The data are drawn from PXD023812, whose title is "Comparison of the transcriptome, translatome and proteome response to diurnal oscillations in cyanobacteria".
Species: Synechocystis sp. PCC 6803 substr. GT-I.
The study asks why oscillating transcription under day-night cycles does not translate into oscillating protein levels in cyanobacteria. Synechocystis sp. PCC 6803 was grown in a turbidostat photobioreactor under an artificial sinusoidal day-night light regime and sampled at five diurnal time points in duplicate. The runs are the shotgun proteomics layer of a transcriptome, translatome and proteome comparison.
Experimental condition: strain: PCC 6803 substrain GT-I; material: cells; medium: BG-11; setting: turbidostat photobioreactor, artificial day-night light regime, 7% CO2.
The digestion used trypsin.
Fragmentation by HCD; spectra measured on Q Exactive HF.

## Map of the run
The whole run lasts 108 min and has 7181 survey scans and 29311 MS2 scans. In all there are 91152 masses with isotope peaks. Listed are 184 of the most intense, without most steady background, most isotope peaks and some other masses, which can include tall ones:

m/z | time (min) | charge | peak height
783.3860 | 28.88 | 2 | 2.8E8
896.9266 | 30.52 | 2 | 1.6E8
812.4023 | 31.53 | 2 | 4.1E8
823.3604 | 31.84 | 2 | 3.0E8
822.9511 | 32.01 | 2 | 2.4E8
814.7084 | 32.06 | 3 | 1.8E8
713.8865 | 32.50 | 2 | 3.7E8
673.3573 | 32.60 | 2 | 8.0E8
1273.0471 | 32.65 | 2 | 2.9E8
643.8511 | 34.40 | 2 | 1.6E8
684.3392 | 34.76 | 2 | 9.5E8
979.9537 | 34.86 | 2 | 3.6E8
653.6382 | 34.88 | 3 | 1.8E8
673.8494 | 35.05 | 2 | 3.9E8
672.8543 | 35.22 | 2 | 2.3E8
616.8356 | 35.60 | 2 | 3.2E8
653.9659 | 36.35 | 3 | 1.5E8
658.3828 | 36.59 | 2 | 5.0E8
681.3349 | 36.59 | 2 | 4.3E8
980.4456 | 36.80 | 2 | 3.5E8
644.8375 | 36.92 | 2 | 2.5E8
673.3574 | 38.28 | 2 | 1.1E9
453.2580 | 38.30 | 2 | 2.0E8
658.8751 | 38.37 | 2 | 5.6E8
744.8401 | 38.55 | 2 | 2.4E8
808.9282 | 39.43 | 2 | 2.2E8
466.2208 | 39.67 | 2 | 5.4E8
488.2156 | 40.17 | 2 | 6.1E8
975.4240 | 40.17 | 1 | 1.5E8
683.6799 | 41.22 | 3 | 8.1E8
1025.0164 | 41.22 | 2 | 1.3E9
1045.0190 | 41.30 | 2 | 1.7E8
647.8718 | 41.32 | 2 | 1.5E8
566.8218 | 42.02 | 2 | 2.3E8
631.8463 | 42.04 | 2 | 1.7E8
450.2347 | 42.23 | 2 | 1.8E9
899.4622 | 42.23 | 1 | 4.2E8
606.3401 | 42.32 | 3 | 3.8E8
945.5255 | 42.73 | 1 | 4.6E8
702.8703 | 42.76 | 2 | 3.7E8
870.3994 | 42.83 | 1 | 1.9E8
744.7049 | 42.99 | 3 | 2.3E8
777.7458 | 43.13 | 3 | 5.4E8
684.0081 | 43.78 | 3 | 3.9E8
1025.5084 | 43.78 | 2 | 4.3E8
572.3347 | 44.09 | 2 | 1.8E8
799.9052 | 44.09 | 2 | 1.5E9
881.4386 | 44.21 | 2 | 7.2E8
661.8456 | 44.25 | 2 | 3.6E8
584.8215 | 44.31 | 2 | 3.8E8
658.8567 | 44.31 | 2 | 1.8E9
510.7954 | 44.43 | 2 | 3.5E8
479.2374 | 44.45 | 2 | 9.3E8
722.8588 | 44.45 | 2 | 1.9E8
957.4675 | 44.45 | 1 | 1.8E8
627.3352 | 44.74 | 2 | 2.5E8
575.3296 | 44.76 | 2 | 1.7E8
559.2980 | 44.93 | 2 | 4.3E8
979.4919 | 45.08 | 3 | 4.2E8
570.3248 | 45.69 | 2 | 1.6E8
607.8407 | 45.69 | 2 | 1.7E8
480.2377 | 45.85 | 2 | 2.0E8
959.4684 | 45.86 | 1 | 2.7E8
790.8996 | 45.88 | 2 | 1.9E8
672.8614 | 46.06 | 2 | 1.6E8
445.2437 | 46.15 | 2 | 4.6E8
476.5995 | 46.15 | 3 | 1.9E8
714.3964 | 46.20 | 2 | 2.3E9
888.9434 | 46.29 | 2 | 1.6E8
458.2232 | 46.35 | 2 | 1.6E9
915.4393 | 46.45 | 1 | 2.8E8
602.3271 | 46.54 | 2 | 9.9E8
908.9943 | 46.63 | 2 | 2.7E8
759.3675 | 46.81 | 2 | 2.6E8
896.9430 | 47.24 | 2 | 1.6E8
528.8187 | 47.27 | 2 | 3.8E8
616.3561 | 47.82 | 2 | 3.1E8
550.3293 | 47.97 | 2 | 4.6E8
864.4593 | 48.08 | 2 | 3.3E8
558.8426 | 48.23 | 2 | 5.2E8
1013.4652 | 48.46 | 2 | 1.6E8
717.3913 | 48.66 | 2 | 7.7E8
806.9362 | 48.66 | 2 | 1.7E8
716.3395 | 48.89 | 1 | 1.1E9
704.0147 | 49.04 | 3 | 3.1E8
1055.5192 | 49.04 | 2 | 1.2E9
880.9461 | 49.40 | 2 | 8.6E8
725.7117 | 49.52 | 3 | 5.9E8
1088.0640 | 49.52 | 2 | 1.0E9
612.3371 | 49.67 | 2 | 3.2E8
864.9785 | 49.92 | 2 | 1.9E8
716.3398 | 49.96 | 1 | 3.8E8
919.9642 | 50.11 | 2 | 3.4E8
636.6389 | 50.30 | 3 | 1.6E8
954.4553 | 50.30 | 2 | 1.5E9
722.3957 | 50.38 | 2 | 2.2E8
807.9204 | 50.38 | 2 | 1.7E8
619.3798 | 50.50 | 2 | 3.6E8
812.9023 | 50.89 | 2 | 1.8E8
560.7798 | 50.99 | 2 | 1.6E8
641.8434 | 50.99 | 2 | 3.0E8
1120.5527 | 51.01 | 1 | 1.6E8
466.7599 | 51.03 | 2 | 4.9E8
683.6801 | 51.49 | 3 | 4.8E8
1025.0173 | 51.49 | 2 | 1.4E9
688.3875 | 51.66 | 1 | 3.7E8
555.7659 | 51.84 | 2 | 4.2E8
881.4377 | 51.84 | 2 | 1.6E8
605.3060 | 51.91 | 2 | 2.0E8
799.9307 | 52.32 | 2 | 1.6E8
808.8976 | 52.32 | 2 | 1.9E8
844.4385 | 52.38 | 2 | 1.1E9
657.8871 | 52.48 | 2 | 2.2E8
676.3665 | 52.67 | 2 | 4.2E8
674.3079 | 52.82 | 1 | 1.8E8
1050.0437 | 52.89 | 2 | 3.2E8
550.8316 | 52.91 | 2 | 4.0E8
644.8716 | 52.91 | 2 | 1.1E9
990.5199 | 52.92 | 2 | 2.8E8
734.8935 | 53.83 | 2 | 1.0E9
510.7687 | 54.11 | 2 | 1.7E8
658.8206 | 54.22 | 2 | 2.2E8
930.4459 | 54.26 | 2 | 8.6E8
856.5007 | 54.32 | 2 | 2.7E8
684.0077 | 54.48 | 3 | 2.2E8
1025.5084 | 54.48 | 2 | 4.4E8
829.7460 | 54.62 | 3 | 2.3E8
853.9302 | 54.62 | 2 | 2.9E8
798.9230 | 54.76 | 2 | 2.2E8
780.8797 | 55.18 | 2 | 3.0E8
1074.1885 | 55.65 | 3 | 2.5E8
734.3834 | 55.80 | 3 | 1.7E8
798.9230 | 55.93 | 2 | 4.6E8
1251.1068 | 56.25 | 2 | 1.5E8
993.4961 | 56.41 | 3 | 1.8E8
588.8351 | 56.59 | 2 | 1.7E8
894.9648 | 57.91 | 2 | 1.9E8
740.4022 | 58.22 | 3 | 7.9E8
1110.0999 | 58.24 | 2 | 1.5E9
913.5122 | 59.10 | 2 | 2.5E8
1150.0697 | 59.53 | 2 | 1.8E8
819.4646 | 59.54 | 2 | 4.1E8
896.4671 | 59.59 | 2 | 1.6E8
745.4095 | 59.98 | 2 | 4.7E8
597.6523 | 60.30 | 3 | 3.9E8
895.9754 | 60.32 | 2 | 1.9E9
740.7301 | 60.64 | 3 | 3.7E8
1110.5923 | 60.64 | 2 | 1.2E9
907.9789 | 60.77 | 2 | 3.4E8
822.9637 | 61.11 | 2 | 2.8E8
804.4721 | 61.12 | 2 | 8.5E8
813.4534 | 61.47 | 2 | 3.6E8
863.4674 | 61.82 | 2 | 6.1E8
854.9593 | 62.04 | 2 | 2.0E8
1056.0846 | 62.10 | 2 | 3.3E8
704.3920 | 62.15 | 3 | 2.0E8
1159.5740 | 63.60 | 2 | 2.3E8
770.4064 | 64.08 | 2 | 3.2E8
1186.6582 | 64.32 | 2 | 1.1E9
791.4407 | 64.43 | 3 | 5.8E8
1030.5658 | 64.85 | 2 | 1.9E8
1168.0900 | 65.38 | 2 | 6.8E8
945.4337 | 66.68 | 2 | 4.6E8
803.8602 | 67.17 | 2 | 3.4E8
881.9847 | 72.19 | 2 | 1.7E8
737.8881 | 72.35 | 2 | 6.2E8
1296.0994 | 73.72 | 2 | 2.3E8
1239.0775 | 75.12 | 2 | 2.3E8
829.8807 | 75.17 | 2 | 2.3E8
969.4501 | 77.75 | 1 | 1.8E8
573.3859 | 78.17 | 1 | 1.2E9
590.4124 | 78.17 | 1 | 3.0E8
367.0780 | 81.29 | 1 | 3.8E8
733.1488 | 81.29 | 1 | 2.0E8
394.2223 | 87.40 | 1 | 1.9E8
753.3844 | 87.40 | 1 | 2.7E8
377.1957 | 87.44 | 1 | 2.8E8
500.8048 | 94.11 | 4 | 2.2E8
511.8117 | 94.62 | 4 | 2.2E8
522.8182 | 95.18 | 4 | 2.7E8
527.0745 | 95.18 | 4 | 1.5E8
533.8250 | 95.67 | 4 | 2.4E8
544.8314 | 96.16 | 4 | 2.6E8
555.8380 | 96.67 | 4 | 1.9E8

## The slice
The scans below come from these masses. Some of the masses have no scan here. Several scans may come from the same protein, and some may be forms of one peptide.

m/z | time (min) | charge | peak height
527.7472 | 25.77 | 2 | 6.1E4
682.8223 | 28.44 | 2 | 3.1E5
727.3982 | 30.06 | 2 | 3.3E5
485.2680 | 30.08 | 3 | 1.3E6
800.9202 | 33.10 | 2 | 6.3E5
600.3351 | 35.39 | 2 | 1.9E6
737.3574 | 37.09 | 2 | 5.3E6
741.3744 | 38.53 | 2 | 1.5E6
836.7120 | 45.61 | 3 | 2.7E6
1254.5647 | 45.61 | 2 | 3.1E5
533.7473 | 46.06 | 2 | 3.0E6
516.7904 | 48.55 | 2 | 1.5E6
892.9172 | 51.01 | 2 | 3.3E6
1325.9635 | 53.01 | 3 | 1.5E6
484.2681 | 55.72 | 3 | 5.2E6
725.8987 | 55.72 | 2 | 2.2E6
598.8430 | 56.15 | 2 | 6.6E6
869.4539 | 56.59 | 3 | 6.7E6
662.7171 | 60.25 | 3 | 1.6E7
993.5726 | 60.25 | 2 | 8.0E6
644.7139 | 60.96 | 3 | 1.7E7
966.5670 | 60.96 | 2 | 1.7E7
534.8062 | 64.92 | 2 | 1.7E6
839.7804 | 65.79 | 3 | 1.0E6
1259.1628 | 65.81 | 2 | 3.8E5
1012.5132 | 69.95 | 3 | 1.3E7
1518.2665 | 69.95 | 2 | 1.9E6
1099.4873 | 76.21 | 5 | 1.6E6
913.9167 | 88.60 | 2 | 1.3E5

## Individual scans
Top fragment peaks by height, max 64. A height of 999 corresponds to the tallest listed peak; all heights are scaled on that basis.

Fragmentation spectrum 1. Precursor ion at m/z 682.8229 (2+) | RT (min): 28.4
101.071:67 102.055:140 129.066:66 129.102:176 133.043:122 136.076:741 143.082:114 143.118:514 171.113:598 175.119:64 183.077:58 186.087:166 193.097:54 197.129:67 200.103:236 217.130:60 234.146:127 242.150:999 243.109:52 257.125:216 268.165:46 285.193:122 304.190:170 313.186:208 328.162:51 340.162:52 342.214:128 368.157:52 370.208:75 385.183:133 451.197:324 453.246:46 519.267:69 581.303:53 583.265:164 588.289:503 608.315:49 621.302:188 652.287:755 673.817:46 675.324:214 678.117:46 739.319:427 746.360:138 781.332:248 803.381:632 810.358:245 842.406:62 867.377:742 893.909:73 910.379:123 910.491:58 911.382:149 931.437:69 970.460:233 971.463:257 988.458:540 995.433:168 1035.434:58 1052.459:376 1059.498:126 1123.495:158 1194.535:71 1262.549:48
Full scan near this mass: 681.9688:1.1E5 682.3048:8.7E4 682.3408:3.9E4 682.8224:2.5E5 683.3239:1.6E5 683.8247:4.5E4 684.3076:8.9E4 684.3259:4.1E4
Matches: none found
A peptide near this m/z would explain some peaks: EDVREVNAGYEC[Carbamidomethyl]GIGC[Carbamidomethyl]SK/3 at m/z 681.64, with y2 234.146, y4 451.197, y6 621.302, y7 781.332, b7 842.406, y8 910.379, b9 970.460

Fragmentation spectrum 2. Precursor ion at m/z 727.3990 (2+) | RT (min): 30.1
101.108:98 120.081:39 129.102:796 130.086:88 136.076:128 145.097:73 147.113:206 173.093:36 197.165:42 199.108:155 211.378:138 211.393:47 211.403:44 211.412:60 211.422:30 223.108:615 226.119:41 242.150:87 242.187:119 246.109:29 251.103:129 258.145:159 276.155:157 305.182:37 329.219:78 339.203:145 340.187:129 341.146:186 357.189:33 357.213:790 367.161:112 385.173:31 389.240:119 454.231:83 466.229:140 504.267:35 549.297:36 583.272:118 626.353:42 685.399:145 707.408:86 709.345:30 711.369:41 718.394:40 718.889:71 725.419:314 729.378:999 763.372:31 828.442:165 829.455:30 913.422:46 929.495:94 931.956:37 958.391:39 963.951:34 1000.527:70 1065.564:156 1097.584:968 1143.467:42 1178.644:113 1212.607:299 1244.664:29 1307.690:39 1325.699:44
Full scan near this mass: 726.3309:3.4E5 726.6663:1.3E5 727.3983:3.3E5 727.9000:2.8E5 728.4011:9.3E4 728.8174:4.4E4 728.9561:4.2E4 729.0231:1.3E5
Matches:
#1 KLDPATVPQDIEK - 99%
Source protein: Transaldolase (tal, P72797)
Matched peaks:
y1: 147.113
y2: 276.155
y3: 389.240
y4: 504.267
y6: 729.378
y7: 828.442
y8: 929.495
y9: 1000.527
y10: 1097.584
y10(2+): 549.297
y11: 1212.607
y12: 1325.699
b2: 242.187
b3: 357.213
b6: 626.353
b7: 725.419
b10: 1065.564
b11: 1178.644
b12: 1307.690
y1-18: 129.102
y1-17: 130.086
y2-18: 258.145
y6-18: 711.369
b3-18: 339.203
b3-17: 340.187
b7-18: 707.408
a1: 101.108
a3: 329.219
p-18(2+): 718.394
p-17(2+): 718.889
int. AT-28: 145.097
int. AT: 173.093
int. PQ: 226.119
int. PQD: 341.146
int. DPAT: 385.173
int. PQDI: 454.231
int. PQDIE: 583.272

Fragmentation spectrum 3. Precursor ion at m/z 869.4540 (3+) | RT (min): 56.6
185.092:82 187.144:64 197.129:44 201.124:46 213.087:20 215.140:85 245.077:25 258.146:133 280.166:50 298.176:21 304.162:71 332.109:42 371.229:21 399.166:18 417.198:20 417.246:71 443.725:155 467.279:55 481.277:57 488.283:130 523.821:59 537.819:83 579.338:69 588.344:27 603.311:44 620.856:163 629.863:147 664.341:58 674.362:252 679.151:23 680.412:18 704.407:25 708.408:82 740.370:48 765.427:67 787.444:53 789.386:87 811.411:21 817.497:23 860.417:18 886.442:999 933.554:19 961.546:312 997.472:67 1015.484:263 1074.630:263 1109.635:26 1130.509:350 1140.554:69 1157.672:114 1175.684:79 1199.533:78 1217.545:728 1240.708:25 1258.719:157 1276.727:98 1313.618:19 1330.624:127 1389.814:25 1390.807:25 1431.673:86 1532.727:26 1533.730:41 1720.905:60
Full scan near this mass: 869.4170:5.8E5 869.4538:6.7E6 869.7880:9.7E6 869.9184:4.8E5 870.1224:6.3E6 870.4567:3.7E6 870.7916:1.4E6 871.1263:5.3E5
Matches:
#1 SGIISLHGPVLTTLSDEPDWALER - 99%
Source protein: Putative carboxypeptidase slr1534 (slr1534, P74220)
Matched peaks:
y2: 304.162
y3: 417.246
y4: 488.283
y5: 674.362
y6: 789.386
y7: 886.442
y7(2+): 443.725
y8: 1015.484
y9: 1130.509
y10: 1217.545
y11: 1330.624
y12: 1431.673
y13: 1532.727
b3: 258.146
b4: 371.229
b7: 708.408
b8: 765.427
b10: 961.546
b10(2+): 481.277
b11: 1074.630
b11(2+): 537.819
b12: 1175.684
b12(2+): 588.344
b13: 1276.727
b14: 1389.814
b17: 1720.905
y8-18: 997.472
y10-18: 1199.533
b12-18: 1157.672
b12-18(2+): 579.338
b13-18: 1258.719
b13-18(2+): 629.863
a7: 680.412
a10: 933.554
int. PD-28: 185.092
int. LT-28: 187.144
int. PV: 197.129
int. IS: 201.124
int. PD: 213.087
int. LT: 215.140
int. DE: 245.077
int. SDE: 332.109
int. PDW: 399.166
int. TLSD: 417.198
b14 iso1: 1390.807
y13 iso1: 1533.730

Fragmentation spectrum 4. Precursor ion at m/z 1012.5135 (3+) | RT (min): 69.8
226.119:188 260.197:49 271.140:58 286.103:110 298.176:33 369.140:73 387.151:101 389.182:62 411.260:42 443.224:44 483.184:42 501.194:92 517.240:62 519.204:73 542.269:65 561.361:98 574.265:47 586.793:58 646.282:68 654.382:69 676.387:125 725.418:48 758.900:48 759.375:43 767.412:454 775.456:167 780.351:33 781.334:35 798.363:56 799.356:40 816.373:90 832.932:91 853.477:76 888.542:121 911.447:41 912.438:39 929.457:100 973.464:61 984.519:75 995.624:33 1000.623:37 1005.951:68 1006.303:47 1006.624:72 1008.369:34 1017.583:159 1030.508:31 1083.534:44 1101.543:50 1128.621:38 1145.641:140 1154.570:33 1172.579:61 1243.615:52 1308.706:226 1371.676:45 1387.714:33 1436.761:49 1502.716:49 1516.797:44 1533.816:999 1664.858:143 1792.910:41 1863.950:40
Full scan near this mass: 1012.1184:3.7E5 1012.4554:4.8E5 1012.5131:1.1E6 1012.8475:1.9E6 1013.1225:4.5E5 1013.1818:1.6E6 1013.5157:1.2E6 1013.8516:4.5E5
Matches:
#1 DSTTNPSLITAAAQMPQYQEIVDSTLLK - 99%
Source protein: Transaldolase (tal, P72797)
Matched peaks:
y2: 260.197
y5: 561.361
y6: 676.387
y7: 775.456
y8: 888.542
y9: 1017.583
y10: 1145.641
y11: 1308.706
y12: 1436.761
y13: 1533.816
y13(2+): 767.412
y14: 1664.858
y14(2+): 832.932
y15: 1792.910
y16: 1863.950
b5: 519.204
b8: 816.373
b9: 929.457
b10: 1030.508
b11: 1101.543
b12: 1172.579
b13: 1243.615
b14: 1371.676
b15: 1502.716
y10-17: 1128.621
y13-17: 1516.797
y13-17(2+): 758.900
b3-18: 286.103
b4-18: 387.151
b5-18: 501.194
b8-18: 798.363
b9-18: 911.447
b9-17: 912.438
b11-18: 1083.534
b12-18: 1154.570
int. PQ: 226.119
int. AAQ: 271.140
int. PSL: 298.176
int. PQY: 389.182
int. PSLI: 411.260
int. PQYQ: 517.240
int. PQYQE: 646.282

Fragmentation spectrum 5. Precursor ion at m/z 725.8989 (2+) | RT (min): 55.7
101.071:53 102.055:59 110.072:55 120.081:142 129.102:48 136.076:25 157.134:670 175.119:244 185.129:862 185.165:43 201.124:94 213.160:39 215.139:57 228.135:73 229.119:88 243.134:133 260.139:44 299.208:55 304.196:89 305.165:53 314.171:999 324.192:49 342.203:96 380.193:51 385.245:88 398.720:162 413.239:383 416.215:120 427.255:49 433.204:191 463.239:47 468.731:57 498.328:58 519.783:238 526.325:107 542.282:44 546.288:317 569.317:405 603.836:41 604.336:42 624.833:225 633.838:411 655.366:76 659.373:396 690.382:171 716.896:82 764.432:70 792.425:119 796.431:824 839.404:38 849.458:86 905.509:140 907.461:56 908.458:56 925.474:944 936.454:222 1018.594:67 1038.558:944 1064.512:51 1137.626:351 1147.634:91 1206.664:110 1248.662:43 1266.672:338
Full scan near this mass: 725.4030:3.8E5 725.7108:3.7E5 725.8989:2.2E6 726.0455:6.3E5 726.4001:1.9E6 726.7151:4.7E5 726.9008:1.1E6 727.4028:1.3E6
Matches:
#1 ALEVLEHLLEER - 99%
Source protein: Transaldolase (tal, P72797)
Matched peaks:
y1: 175.119
y3: 433.204
y4: 546.288
y5: 659.373
y6: 796.431
y6(2+): 398.720
y7: 925.474
y7(2+): 463.239
y8: 1038.558
y8(2+): 519.783
y9: 1137.626
y9(2+): 569.317
y10: 1266.672
y10(2+): 633.838
y11(2+): 690.382
b2: 185.129
b3: 314.171
b4: 413.239
b5: 526.325
b6: 655.366
b7: 792.425
b8: 905.509
b9: 1018.594
b10: 1147.634
y7-18: 907.461
y10-18: 1248.662
y10-18(2+): 624.833
a2: 157.134
a4: 385.245
a5: 498.328
a7: 764.432
p-18(2+): 716.896
int. VL-28: 185.165
int. EV-28: 201.124
int. VL: 213.160
int. LE-28: 215.139
int. EV: 229.119
int. LE: 243.134
int. LEV-18: 324.192
int. LEV: 342.203
int. LEH: 380.193
imm(E): 102.055
imm(H): 110.072
y7-18 iso1: 908.458

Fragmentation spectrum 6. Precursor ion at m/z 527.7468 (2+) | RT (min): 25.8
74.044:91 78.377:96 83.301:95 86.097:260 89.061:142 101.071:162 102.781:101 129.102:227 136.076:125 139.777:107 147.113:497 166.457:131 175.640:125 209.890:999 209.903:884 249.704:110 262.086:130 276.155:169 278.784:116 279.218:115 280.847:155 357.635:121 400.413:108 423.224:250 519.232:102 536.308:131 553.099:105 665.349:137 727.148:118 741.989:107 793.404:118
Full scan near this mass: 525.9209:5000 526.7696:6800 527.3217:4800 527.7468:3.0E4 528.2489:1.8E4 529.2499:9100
Matches:
#1 M[Oxidation]NQEIFEK - 99%
Source protein: Acyl carrier protein (acpP, P20804)
Matched peaks:
y1: 147.113
y2: 276.155
y3: 423.224
y4: 536.308
y5: 665.349
y6: 793.404
b2: 262.086
y1-18: 129.102
p-17(2+): 519.232
imm(L/I): 86.097
imm(Q): 101.071

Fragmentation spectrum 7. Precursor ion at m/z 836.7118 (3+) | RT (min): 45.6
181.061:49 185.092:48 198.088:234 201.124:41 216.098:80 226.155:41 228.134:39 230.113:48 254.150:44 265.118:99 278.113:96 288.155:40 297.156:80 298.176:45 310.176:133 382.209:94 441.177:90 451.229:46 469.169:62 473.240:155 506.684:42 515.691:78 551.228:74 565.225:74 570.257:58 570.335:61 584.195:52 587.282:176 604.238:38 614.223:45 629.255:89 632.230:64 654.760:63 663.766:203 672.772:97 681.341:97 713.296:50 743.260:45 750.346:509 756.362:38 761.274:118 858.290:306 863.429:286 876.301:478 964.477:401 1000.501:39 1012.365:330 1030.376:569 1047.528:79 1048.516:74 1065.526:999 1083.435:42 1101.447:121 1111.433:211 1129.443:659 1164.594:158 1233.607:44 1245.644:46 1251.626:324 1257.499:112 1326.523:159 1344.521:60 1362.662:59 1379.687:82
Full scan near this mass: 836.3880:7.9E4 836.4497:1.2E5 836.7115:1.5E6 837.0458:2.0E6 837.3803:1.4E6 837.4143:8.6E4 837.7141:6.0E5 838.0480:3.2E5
Matches:
#1 EYDSHEDPGVQSVTTIYNYYK - 99%
Source protein: Transaldolase (tal, P72797)
Matched peaks:
y2: 310.176
y3: 473.240
y4: 587.282
y5: 750.346
y6: 863.429
y7: 964.477
y8: 1065.526
y9: 1164.594
y10: 1251.626
y11: 1379.687
b5: 632.230
b6: 761.274
b7: 876.301
b9: 1030.376
b9(2+): 515.691
b10: 1129.443
b10(2+): 565.225
b11: 1257.499
b11(2+): 629.255
b12(2+): 672.772
y4-17: 570.257
y10-18: 1233.607
y11-17: 1362.662
y11-18(2+): 681.341
b5-18: 614.223
b6-18: 743.260
b7-18: 858.290
b9-18: 1012.365
b9-18(2+): 506.684
b10-18: 1111.433
b12-18: 1326.523
b12-18(2+): 663.766
b13-18(2+): 713.296
a2: 265.118
a5: 604.238
a10: 1101.447
int. QS-18: 198.088
int. VT: 201.124
int. QS: 216.098
int. VQ: 228.134
int. PGV: 254.150
int. YN: 278.113
int. SVT: 288.155
int. PGVQ: 382.209
int. YNY: 441.177
int. DSHE: 469.169

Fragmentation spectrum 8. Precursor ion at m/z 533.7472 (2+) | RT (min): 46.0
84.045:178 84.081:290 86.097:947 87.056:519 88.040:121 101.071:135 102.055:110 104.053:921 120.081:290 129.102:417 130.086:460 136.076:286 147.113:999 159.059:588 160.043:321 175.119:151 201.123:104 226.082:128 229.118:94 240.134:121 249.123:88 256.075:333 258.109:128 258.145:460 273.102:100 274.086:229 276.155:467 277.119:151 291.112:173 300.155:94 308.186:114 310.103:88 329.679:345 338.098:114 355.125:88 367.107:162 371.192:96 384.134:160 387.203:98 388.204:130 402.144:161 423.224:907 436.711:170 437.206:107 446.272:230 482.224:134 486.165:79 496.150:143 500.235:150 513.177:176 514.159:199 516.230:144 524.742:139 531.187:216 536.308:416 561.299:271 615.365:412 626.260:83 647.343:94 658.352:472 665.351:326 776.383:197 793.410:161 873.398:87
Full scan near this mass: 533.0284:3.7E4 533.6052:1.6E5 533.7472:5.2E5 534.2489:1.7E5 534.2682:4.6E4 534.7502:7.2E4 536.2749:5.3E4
Relative to scan 6, this peptide measures about 12.00 Da heavier. Shared peaks include scan 6's y1, y2, y3, y4, y5 and y6. Shifted by that mass: scan 6's b2 to 274.086.
Matches:
#1 [Formyl]-MNQEIFEK - 80%
Source protein: Acyl carrier protein (acpP, P20804), if the peptide is right
Matched peaks:
y1: 147.113
y2: 276.155
y3: 423.224
y4: 536.308
y5: 665.351
y6: 793.410
b1: 160.043
b2: 274.086
b3: 402.144
b4: 531.187
y1-18: 129.102
y1-17: 130.086
y2-18: 258.145
y5-18: 647.343
y6-17: 776.383
y6-18(2+): 388.204
b2-18: 256.075
b3-18: 384.134
b4-18: 513.177
b4-17: 514.159
b5-18: 626.260
p-18(2+): 524.742
int. FE-28: 249.123
int. QE: 258.109
int. FE: 277.119
int. QEI: 371.192
imm(E-18): 84.045
imm(K-17): 84.081
imm(L/I): 86.097
imm(N): 87.056
imm(Q): 101.071
imm(E): 102.055
imm(M): 104.053
imm(F): 120.081

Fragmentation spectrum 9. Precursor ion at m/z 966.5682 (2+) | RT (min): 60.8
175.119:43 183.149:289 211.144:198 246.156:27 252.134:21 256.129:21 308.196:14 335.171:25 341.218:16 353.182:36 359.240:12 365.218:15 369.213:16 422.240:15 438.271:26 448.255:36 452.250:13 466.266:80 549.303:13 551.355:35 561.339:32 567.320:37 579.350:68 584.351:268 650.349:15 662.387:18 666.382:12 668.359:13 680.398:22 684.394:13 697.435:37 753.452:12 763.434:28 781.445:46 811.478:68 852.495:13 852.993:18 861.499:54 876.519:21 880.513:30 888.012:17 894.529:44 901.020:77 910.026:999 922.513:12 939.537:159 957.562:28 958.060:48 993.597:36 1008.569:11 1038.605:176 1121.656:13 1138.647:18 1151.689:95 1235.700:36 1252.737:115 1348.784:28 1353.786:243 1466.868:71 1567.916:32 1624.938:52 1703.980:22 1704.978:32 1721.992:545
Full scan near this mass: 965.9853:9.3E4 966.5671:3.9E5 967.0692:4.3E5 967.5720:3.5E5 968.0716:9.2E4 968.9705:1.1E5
Matches:
#1 LPPGTITTLVQNIPQLAR - 99%
Source protein: Uncharacterized protein sll1735 (sll1735, P73392)
Matched peaks:
y1: 175.119
y2: 246.156
y3: 359.240
y5: 584.351
y6: 697.435
y7: 811.478
y8: 939.537
y9: 1038.605
y10: 1151.689
y11: 1252.737
y12: 1353.786
y13: 1466.868
y14: 1567.916
y15: 1624.938
y16: 1721.992
y16(2+): 861.499
y17(2+): 910.026
b2: 211.144
b3: 308.196
b4: 365.218
b5: 466.266
b6: 579.350
b7: 680.398
b8: 781.445
b9: 894.529
b10: 993.597
b11: 1121.656
b12: 1235.700
b13: 1348.784
y5-17: 567.320
y8-17: 922.513
y16-18: 1703.980
y16-17: 1704.978
y16-18(2+): 852.495
y16-17(2+): 852.993
y17-18(2+): 901.020
b5-18: 448.255
b6-18: 561.339
b7-18: 662.387
b8-18: 763.434
b9-18: 876.519
a2: 183.149
a5: 438.271
a6: 551.355
a8: 753.452
p-18(2+): 957.562
p-17(2+): 958.060
int. PPG: 252.134
int. PGT: 256.129
int. LVQ: 341.218
int. PPGT: 353.182
int. PGTI: 369.213

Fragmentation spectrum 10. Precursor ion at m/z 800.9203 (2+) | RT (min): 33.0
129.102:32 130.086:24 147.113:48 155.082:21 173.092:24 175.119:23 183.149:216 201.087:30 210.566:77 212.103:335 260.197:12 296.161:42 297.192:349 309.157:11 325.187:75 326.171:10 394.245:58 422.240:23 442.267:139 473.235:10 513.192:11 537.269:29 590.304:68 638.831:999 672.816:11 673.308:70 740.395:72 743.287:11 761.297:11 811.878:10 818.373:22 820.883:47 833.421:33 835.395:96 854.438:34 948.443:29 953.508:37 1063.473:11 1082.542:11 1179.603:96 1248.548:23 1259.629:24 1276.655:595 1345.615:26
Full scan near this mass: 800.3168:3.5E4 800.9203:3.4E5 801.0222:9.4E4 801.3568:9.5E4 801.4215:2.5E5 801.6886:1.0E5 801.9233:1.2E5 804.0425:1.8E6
Matches:
#1 GGPIPPEVNPSNPPTK - 99%
Source protein: Sll0148 protein (sll0148, P74453)
Matched peaks:
y1: 147.113
y4: 442.267
y7: 740.395
y8: 854.438
y9: 953.508
y10: 1082.542
y11: 1179.603
y11(2+): 590.304
y12: 1276.655
y12(2+): 638.831
b3: 212.103
b4: 325.187
b5: 422.240
y1-18: 129.102
y1-17: 130.086
y12-17: 1259.629
a4: 297.192
a5: 394.245
int. GP: 155.082
int. PPT: 296.161
int. NPP: 309.157
int. PEV: 326.171
int. PPEVN: 537.269

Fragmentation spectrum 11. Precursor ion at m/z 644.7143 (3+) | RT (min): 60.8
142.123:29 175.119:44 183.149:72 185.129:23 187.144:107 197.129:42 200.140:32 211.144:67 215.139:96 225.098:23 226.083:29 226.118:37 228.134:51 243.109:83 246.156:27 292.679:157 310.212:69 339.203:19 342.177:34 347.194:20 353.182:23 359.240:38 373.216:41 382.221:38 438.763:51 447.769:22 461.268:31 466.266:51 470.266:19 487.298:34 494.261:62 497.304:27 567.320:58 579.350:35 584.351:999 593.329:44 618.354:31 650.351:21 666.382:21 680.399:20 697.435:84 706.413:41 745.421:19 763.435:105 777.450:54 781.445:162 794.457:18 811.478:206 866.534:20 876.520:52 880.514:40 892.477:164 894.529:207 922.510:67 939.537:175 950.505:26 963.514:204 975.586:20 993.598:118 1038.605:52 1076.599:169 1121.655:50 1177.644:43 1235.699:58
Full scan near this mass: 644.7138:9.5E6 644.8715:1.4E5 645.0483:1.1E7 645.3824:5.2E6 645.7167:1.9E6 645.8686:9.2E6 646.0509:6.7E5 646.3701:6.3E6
The same neutral mass as scan 9, in a different charge state and at about the same time. The peaks in common include that scan's y1, y2, y3, y5, y6, y7, y8 and y9.
Matches:
#1 LPPGTITTLVQNIPQLAR - 98%
Source protein: Uncharacterized protein sll1735 (sll1735, P73392)
Matched peaks:
y1: 175.119
y2: 246.156
y3: 359.240
y4: 487.298
y5: 584.351
y5(2+): 292.679
y6: 697.435
y7: 811.478
y8: 939.537
y9: 1038.605
b2: 211.144
b5: 466.266
b6: 579.350
b7: 680.399
b8: 781.445
b9: 894.529
b10: 993.598
b11: 1121.655
b12: 1235.699
y5-17: 567.320
y7-17: 794.457
y8-17: 922.510
y11-17(2+): 618.354
b8-18: 763.435
b9-18: 876.520
b10-18: 975.586
a2: 183.149
a9: 866.534
int. LA: 185.129
int. TI-28: 187.144
int. TI-18: 197.129
int. VQ-28: 200.140
int. TI: 215.139
int. PQ: 226.118
int. VQ: 228.134
int. QN: 243.109
int. IPQ: 339.203
int. VQN: 342.177
int. PPGT: 353.182

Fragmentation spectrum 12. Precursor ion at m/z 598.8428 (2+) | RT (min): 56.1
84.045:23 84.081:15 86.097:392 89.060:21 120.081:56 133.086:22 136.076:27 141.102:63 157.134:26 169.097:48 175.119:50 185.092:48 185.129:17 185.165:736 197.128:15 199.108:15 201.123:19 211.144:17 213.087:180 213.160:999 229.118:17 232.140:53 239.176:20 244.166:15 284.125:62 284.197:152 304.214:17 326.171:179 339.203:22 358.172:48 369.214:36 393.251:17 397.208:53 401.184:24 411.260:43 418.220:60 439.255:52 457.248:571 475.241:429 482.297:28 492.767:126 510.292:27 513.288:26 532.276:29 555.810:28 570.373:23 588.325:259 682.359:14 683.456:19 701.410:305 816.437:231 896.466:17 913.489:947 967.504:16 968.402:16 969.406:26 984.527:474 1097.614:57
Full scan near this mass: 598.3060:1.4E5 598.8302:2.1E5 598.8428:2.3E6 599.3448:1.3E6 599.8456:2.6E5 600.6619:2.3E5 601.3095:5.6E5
Matches:
#1 VLAPDLLGWGR - 99%
Source protein: Sll0553 protein (sll0553, Q55390)
Matched peaks:
y1: 175.119
y2: 232.140
y3: 418.220
y4: 475.241
y5: 588.325
y6: 701.410
y7: 816.437
y8: 913.489
y8(2+): 457.248
y9: 984.527
y9(2+): 492.767
y10: 1097.614
b2: 213.160
b3: 284.197
y8-17: 896.466
y9-17: 967.504
a2: 185.165
int. AP-28: 141.102
int. LA-28: 157.134
int. AP: 169.097
int. PD-28: 185.092
int. LA: 185.129
int. DL-28: 201.123
int. PD: 213.087
int. DL: 229.118
int. APD: 284.125
int. PDL: 326.171
int. LAPD: 397.208
int. PDLL: 439.255
int. PDLLGW: 682.359
imm(L/I): 86.097

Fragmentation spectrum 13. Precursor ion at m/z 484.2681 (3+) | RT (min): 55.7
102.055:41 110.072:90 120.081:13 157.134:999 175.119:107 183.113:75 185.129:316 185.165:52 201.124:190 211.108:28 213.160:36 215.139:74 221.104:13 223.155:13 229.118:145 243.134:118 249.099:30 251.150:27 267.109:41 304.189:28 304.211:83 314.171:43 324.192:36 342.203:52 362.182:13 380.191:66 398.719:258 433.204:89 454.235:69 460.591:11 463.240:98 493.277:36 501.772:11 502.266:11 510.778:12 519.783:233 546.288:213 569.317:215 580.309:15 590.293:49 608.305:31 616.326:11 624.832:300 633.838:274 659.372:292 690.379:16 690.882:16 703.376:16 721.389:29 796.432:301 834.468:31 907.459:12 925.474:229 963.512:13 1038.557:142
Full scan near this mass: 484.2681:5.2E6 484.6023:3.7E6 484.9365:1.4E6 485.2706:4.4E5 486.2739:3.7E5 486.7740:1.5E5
The same neutral mass as scan 5, at another charge and at about the same time. Shared peaks include that scan's y6(2+), y7, y7(2+), y8, y8(2+), y9(2+), y10(2+) and y11(2+).
Matches:
#1 ALEVLEHLLEER - 99%
Source protein: Transaldolase (tal, P72797)
Matched peaks:
y1: 175.119
y3: 433.204
y4: 546.288
y5: 659.372
y6: 796.432
y6(2+): 398.719
y7: 925.474
y7(2+): 463.240
y8: 1038.557
y8(2+): 519.783
y9(2+): 569.317
y10(2+): 633.838
y11(2+): 690.379
y11(3+): 460.591
b2: 185.129
b3: 314.171
y7-18: 907.459
y7-18(2+): 454.235
y8-18(2+): 510.778
y10-18(2+): 624.832
a2: 157.134
int. VL-28: 185.165
int. EV-28: 201.124
int. EV-18: 211.108
int. VL: 213.160
int. LE-28: 215.139
int. HL-28: 223.155
int. EV: 229.118
int. LE: 243.134
int. EH-18: 249.099
int. HL: 251.150
int. EH: 267.109
int. LEV-18: 324.192
int. LEV: 342.203
int. LEH-18: 362.182
int. LEH: 380.191
int. LEHL: 493.277
imm(E): 102.055
imm(H): 110.072
y11(2+) iso1: 690.882

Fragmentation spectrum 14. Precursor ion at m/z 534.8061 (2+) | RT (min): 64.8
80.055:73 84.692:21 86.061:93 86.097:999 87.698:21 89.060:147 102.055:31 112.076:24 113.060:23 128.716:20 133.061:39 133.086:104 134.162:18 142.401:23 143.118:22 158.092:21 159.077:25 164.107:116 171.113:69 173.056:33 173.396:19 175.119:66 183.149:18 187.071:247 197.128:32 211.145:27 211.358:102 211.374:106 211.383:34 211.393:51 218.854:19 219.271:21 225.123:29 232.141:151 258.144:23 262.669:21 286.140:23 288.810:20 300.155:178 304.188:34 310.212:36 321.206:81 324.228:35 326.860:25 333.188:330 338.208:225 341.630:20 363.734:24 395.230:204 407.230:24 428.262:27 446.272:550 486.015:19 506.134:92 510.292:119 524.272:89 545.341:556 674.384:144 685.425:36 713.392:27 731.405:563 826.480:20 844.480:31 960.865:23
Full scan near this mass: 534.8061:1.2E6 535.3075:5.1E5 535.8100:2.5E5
Matches:
#1 [Gln->pyro-Glu]-QLLGEVLTGR - 99%
Source protein: Sll0148 protein (sll0148, P74453)
Matched peaks:
y1: 175.119
y2: 232.141
y3: 333.188
y4: 446.272
y5: 545.341
y6: 674.384
y7: 731.405
b2: 225.123
b3: 338.208
b4: 395.230
b5: 524.272
y1-17: 158.092
y4-18: 428.262
y7-18: 713.392
y8-18: 826.480
a2: 197.128
a3: 310.212
int. LG-28: 143.118
int. TG: 159.077
int. LG: 171.113
int. GE: 187.071
int. GEV: 286.140
int. LGE: 300.155
imm(L/I): 86.097
imm(E): 102.055

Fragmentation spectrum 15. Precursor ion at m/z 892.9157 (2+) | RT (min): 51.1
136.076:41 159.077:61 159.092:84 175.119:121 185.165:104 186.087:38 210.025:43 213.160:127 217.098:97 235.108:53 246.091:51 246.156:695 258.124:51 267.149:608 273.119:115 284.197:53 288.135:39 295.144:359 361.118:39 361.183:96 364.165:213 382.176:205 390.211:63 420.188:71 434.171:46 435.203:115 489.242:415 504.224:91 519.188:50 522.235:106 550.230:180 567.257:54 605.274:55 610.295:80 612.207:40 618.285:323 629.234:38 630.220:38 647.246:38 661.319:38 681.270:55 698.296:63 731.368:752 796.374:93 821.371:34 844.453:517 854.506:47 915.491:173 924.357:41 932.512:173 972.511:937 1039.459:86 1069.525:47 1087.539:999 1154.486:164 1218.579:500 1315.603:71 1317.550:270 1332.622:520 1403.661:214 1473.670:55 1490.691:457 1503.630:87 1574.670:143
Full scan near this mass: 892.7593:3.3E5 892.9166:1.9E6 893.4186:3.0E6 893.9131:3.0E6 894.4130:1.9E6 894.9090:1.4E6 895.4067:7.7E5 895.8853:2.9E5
Matches:
#1 FFSANMDGAILEGADAR - 99%
Source protein: Sll0274 protein (sll0274, P74392)
Matched peaks:
y1: 175.119
y2: 246.156
y3: 361.183
y5: 489.242
y6: 618.285
y7: 731.368
y8: 844.453
y9: 915.491
y10: 972.511
y11: 1087.539
y12: 1218.579
y13: 1332.622
y14: 1403.661
y15: 1490.691
b2: 295.144
b3: 382.176
b5: 567.257
b6: 698.296
y11-18: 1069.525
y13-17: 1315.603
y15-17: 1473.670
b3-18: 364.165
b4-18: 435.203
b5-17: 550.230
b6-17: 681.270
b9-17: 924.357
a2: 267.149
int. SA: 159.077
int. AN: 186.087
int. FS-18: 217.098
int. FS: 235.108
int. NM: 246.091
int. SAN: 273.119
int. NMD: 361.118
int. FSAN: 420.188
Another precursor seems to contribute: VIAWYDNEWGYSQR/2 at m/z 893.91, with b2 213.160, b3 284.197, y3 390.211, y5 610.295, y6 796.374, y8 1039.459, y9 1154.486, y10 1317.550, y11 1503.630, y12 1574.670

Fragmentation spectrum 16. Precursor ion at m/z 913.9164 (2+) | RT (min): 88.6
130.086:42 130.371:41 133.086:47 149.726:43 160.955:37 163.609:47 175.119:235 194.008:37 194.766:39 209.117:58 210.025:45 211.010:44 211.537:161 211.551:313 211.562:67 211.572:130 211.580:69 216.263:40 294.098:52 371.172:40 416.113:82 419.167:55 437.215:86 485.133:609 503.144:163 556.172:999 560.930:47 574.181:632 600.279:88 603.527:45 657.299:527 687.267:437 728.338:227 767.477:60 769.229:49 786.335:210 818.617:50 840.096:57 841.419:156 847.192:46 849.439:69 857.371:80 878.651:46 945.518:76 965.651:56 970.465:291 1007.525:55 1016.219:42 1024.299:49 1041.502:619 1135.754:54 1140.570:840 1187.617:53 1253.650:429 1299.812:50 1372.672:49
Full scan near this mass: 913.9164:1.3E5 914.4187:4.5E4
Matches: none found

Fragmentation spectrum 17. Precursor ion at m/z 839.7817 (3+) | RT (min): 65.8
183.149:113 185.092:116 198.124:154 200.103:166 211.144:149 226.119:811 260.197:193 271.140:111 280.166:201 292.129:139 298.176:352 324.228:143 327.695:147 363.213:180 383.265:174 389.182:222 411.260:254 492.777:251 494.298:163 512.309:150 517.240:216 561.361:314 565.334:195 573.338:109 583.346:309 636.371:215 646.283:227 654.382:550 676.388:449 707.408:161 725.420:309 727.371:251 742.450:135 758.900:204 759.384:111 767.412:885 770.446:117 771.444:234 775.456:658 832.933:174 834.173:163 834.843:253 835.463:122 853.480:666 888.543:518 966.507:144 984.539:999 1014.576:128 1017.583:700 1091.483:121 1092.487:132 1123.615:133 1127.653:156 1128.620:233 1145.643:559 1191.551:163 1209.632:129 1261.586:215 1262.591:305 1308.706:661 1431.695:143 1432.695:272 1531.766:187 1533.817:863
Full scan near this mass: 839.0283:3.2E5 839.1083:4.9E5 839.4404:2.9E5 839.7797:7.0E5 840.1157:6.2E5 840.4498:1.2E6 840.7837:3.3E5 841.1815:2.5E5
Against scan 4, the neutral mass is about 518.20 Da lighter. Shared peaks include scan 4's y7, y8, y9, y10, y11, y13, y13(2+) and y14(2+). Shifted by that mass: that scan's b8 to 298.176 (b3 here), b9 to 411.260 (b4 here), b10 to 512.309 (b5 here), b11 to 583.346 (b6 here), b12 to 654.382 (b7 here).
Matches:
#1 PSLITAAAQMPQYQEIVDSTLLK - 99%
Source protein: Transaldolase (tal, P72797)
Matched peaks:
y2: 260.197
y5: 561.361
y6: 676.388
y7: 775.456
y8: 888.543
y9: 1017.583
y10: 1145.643
y11: 1308.706
y13: 1533.817
y13(2+): 767.412
y14(2+): 832.933
b2: 185.092
b3: 298.176
b4: 411.260
b5: 512.309
b6: 583.346
b7: 654.382
b8: 725.420
b9: 853.480
b12: 1209.632
y10-17: 1128.620
y13-17(2+): 758.900
b3-18: 280.166
b5-18: 494.298
b6-18: 565.334
b7-18: 636.371
b8-18: 707.408
b9-18: 835.463
b10-18: 966.507
a4: 383.265
int. PQ-28: 198.124
int. AQ: 200.103
int. PQ: 226.119
int. AAQ: 271.140
int. QY: 292.129
int. PQY: 389.182
int. PQYQ: 517.240
int. PQYQE: 646.283

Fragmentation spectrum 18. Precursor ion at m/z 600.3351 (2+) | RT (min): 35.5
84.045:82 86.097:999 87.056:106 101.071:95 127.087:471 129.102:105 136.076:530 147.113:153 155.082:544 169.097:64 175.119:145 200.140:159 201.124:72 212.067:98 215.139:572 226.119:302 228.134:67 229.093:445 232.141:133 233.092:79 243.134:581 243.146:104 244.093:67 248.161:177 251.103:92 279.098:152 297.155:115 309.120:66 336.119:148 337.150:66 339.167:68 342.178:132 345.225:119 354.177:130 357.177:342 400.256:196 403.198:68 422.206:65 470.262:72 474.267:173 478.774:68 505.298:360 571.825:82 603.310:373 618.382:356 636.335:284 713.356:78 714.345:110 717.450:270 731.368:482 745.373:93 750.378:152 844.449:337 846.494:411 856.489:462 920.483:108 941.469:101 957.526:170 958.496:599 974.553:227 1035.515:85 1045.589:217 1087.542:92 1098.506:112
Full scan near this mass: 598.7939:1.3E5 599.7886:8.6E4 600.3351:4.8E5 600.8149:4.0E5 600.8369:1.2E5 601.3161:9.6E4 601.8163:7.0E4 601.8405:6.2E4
Matches:
#1 GPAQEVIGTVTK - 99%
Source protein: NAD(P) transhydrogenase subunit beta (pntB, P73500)
Matched peaks:
y1: 147.113
y2: 248.161
y5: 505.298
y6: 618.382
y7: 717.450
y8: 846.494
y9: 974.553
y10: 1045.589
y11(2+): 571.825
b2: 155.082
b3: 226.119
b4: 354.177
y1-18: 129.102
y9-17: 957.526
y9-18(2+): 478.774
b4-17: 337.150
a2: 127.087
int. PAQ: 297.155
imm(E-18): 84.045
imm(L/I): 86.097
imm(Q): 101.071
Another precursor seems to contribute: LENLQEELGR/2 at m/z 600.81, with y1 175.119, y2 232.141, b2 243.134, y3 345.225, b3 357.177, b4 470.262, y4 474.267, y5 603.310, y6 731.368, y7 844.449, y8 958.496, y9 1087.542

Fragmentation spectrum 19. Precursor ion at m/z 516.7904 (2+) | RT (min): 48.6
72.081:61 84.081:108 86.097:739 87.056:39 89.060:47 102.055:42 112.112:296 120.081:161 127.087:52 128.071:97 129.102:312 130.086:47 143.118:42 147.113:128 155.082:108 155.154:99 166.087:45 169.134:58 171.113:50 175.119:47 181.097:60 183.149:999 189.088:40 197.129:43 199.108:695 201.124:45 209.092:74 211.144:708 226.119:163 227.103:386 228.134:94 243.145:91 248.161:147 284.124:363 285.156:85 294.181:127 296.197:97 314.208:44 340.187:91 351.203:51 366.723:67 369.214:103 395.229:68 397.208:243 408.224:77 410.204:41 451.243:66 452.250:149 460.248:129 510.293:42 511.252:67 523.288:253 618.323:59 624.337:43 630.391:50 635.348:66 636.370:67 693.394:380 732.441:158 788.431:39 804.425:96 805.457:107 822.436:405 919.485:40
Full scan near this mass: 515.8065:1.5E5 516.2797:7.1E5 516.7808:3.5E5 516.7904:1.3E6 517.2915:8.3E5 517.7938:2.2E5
Matches: not identified

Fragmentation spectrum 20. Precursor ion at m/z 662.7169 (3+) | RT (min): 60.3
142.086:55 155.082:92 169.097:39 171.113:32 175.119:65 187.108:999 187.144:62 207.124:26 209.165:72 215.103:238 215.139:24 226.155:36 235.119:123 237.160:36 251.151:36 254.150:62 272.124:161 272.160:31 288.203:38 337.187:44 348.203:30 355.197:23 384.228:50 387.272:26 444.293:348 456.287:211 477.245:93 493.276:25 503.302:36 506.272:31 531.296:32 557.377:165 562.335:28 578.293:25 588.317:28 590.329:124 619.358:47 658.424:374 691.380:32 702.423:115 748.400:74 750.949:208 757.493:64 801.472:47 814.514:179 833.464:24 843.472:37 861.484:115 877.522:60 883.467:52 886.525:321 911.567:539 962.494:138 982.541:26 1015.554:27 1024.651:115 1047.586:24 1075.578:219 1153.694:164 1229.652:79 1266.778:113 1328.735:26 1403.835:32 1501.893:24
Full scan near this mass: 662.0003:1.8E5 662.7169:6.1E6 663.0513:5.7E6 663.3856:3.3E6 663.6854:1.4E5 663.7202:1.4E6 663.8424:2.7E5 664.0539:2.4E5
Matches:
#1 DVGLTPHLELPGVTIGVIR - 99%
Source protein: Sll0553 protein (sll0553, Q55390)
Matched peaks:
y1: 175.119
y2: 288.203
y3: 387.272
y4: 444.293
y5: 557.377
y6: 658.424
y7: 757.493
y8: 814.514
y9: 911.567
y9(2+): 456.287
y10: 1024.651
y11: 1153.694
y12: 1266.778
y13: 1403.835
y13(2+): 702.423
y14(2+): 750.949
y15(2+): 801.472
y17(2+): 886.525
b2: 215.103
b3: 272.124
b9: 962.494
b10: 1075.578
b12: 1229.652
y17-18(2+): 877.522
a2: 187.108
a10: 1047.586
int. PG: 155.082
int. GL: 171.113
int. LT-28: 187.144
int. PH-28: 207.124
int. LT: 215.139
int. PH: 235.119
int. HL: 251.151
int. PGV: 254.150
int. GLT: 272.160
int. PHL: 348.203
int. PGVT: 355.197
int. PHLE: 477.245
int. HLEL: 493.276
int. PHLEL: 590.329

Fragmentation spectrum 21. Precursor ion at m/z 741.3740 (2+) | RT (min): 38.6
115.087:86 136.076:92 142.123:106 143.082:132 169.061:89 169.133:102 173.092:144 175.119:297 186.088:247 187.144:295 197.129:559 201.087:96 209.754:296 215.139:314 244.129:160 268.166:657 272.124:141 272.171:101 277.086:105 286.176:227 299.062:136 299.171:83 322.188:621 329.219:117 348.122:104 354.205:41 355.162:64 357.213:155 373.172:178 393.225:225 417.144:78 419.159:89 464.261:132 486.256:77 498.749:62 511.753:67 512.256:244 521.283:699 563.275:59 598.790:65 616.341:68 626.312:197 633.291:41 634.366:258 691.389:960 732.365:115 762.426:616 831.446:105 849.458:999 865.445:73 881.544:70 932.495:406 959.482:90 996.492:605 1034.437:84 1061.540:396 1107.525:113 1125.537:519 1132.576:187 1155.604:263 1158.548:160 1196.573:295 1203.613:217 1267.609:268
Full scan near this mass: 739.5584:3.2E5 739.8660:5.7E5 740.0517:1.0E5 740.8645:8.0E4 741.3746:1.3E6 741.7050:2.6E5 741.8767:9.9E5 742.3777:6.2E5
Matches:
#1 ITAAEM[Oxidation]SAGLGAAFR - 99%
Source protein: Transaldolase (tal, P72797)
Matched peaks:
y1: 175.119
y2: 322.188
y3: 393.225
y4: 464.261
y5: 521.283
y6: 634.366
y7: 691.389
y8: 762.426
y9: 849.458
y10: 996.492
y10(2+): 498.749
y11: 1125.537
y11(2+): 563.275
y12: 1196.573
y12(2+): 598.790
y13: 1267.609
b2: 215.139
b3: 286.176
b4: 357.213
b5: 486.256
b6: 633.291
y9-18: 831.446
y10-64: 932.495
y11-64: 1061.540
y11-18: 1107.525
y12-64: 1132.576
y13-64: 1203.613
b2-18: 197.129
b3-18: 268.166
a2: 187.144
a4: 329.219
p-18(2+): 732.365
int. AA-28: 115.087
int. AA: 143.082
int. TA: 173.092
int. AE: 201.087
int. TAA: 244.129
int. AAE: 272.124
int. EM[Oxidation]: 277.086
int. AGLG: 299.171
int. AEM[Oxidation]: 348.122
int. TAAE: 373.172
int. AAEM[Oxidation]: 419.159

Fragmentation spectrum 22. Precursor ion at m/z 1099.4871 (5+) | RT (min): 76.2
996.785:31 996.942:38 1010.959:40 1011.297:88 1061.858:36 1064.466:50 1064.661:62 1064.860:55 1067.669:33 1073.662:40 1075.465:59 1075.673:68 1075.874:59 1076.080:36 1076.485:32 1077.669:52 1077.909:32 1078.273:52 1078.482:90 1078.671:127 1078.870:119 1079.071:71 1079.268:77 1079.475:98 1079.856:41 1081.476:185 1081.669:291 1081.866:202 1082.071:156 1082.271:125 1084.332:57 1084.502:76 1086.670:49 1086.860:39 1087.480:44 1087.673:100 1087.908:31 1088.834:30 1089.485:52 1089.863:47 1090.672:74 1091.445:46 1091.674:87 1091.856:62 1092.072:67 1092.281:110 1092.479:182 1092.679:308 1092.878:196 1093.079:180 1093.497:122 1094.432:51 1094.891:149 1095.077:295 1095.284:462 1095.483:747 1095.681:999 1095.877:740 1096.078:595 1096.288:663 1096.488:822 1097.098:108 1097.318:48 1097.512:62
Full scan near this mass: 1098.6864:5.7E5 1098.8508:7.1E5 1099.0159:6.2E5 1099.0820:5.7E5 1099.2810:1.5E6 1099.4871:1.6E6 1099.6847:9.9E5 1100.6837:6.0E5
Matches: unidentified

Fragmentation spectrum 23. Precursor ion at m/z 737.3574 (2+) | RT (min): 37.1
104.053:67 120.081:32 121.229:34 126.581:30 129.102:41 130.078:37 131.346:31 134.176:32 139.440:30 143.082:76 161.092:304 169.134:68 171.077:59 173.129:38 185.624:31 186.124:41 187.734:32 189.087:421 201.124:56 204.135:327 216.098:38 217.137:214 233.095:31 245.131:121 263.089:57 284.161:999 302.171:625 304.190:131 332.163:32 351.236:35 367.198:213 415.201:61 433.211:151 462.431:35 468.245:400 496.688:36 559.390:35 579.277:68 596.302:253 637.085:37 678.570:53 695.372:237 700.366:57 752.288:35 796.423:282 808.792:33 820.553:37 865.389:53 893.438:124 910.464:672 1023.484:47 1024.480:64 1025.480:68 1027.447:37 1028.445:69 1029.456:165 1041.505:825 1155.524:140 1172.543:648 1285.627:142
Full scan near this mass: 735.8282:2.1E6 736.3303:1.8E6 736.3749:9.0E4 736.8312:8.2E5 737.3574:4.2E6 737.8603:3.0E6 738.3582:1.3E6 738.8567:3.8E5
Matches:
#1 TSIMMNTVQTYGK - 99%
Source protein: Slr0607 protein (slr0607, P74754)
Matched peaks:
y2: 204.135
y3: 367.198
y4: 468.245
y5: 596.302
y6: 695.372
y7: 796.423
y8: 910.464
y9: 1041.505
y10: 1172.543
y11: 1285.627
b2: 189.087
b3: 302.171
b4: 433.211
y1-18: 129.102
y2-18: 186.124
y5-17: 579.277
y8-17: 893.438
y9-18: 1023.484
y9-17: 1024.480
y10-17: 1155.524
b2-18: 171.077
b3-18: 284.161
b4-18: 415.201
a2: 161.092
int. SI-28: 173.129
int. SI: 201.124
int. NT: 216.098
int. IM-28: 217.137
int. IM: 245.131
int. MM: 263.089
int. SIM: 332.163
imm(M): 104.053
y9-17 iso1: 1025.480

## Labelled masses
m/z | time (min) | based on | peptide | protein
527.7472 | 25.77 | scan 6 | M[Oxidation]NQEIFEK | acpP
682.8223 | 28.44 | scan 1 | not assigned | -
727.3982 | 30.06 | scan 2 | KLDPATVPQDIEK | tal
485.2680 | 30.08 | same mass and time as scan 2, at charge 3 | KLDPATVPQDIEK | tal
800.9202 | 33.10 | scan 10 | GGPIPPEVNPSNPPTK | Sll0148 protein (P74453)
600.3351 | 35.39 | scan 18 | GPAQEVIGTVTK | pntB
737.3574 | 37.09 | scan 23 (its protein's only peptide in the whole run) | TSIMMNTVQTYGK | Slr0607 protein (P74754) (rests on one peptide)
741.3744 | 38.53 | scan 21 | ITAAEM[Oxidation]SAGLGAAFR | tal
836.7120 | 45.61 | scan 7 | EYDSHEDPGVQSVTTIYNYYK | tal
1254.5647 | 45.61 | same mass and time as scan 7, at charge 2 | EYDSHEDPGVQSVTTIYNYYK | tal
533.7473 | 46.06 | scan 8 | [Formyl]-MNQEIFEK (uncertain) | acpP, if the peptide is right
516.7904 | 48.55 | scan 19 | not assigned | -
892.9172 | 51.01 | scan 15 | FFSANMDGAILEGADAR | Sll0274 protein (P74392)
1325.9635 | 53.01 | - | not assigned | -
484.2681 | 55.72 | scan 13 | ALEVLEHLLEER | tal
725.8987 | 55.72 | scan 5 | ALEVLEHLLEER | tal
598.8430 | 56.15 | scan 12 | VLAPDLLGWGR | Sll0553 protein (Q55390)
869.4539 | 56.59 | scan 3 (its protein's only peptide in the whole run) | SGIISLHGPVLTTLSDEPDWALER | slr1534 (rests on one peptide)
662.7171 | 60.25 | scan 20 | DVGLTPHLELPGVTIGVIR | Sll0553 protein (Q55390)
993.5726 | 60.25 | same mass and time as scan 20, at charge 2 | DVGLTPHLELPGVTIGVIR | Sll0553 protein (Q55390)
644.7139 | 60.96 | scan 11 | LPPGTITTLVQNIPQLAR | sll1735
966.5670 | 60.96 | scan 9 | LPPGTITTLVQNIPQLAR | sll1735
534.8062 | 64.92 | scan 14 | [Gln->pyro-Glu]-QLLGEVLTGR | Sll0148 protein (P74453)
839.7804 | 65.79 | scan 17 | PSLITAAAQMPQYQEIVDSTLLK | tal
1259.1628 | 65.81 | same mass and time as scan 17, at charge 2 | PSLITAAAQMPQYQEIVDSTLLK | tal
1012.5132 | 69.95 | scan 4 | DSTTNPSLITAAAQMPQYQEIVDSTLLK | tal
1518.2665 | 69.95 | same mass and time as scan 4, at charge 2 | DSTTNPSLITAAAQMPQYQEIVDSTLLK | tal
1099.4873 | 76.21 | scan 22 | not assigned | -
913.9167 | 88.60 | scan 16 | not assigned | -

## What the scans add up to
- Scans 2, 4, 5, 7, 13, 17 and 21: 6 peptides of Transaldolase (tal, P72797). These scans cover residues 32-59, 197-217, 265-277, 309-320 and 372-386 of its 391 residues.
- Scans 10 and 14: 2 peptides of Sll0148 protein (sll0148, P74453). These scans cover residues 68-77 and 202-217 of its 735 residues.
- Scans 12 and 20: 2 peptides of Sll0553 protein (sll0553, Q55390). These scans cover residues 117-127 and 320-338 of its 345 residues.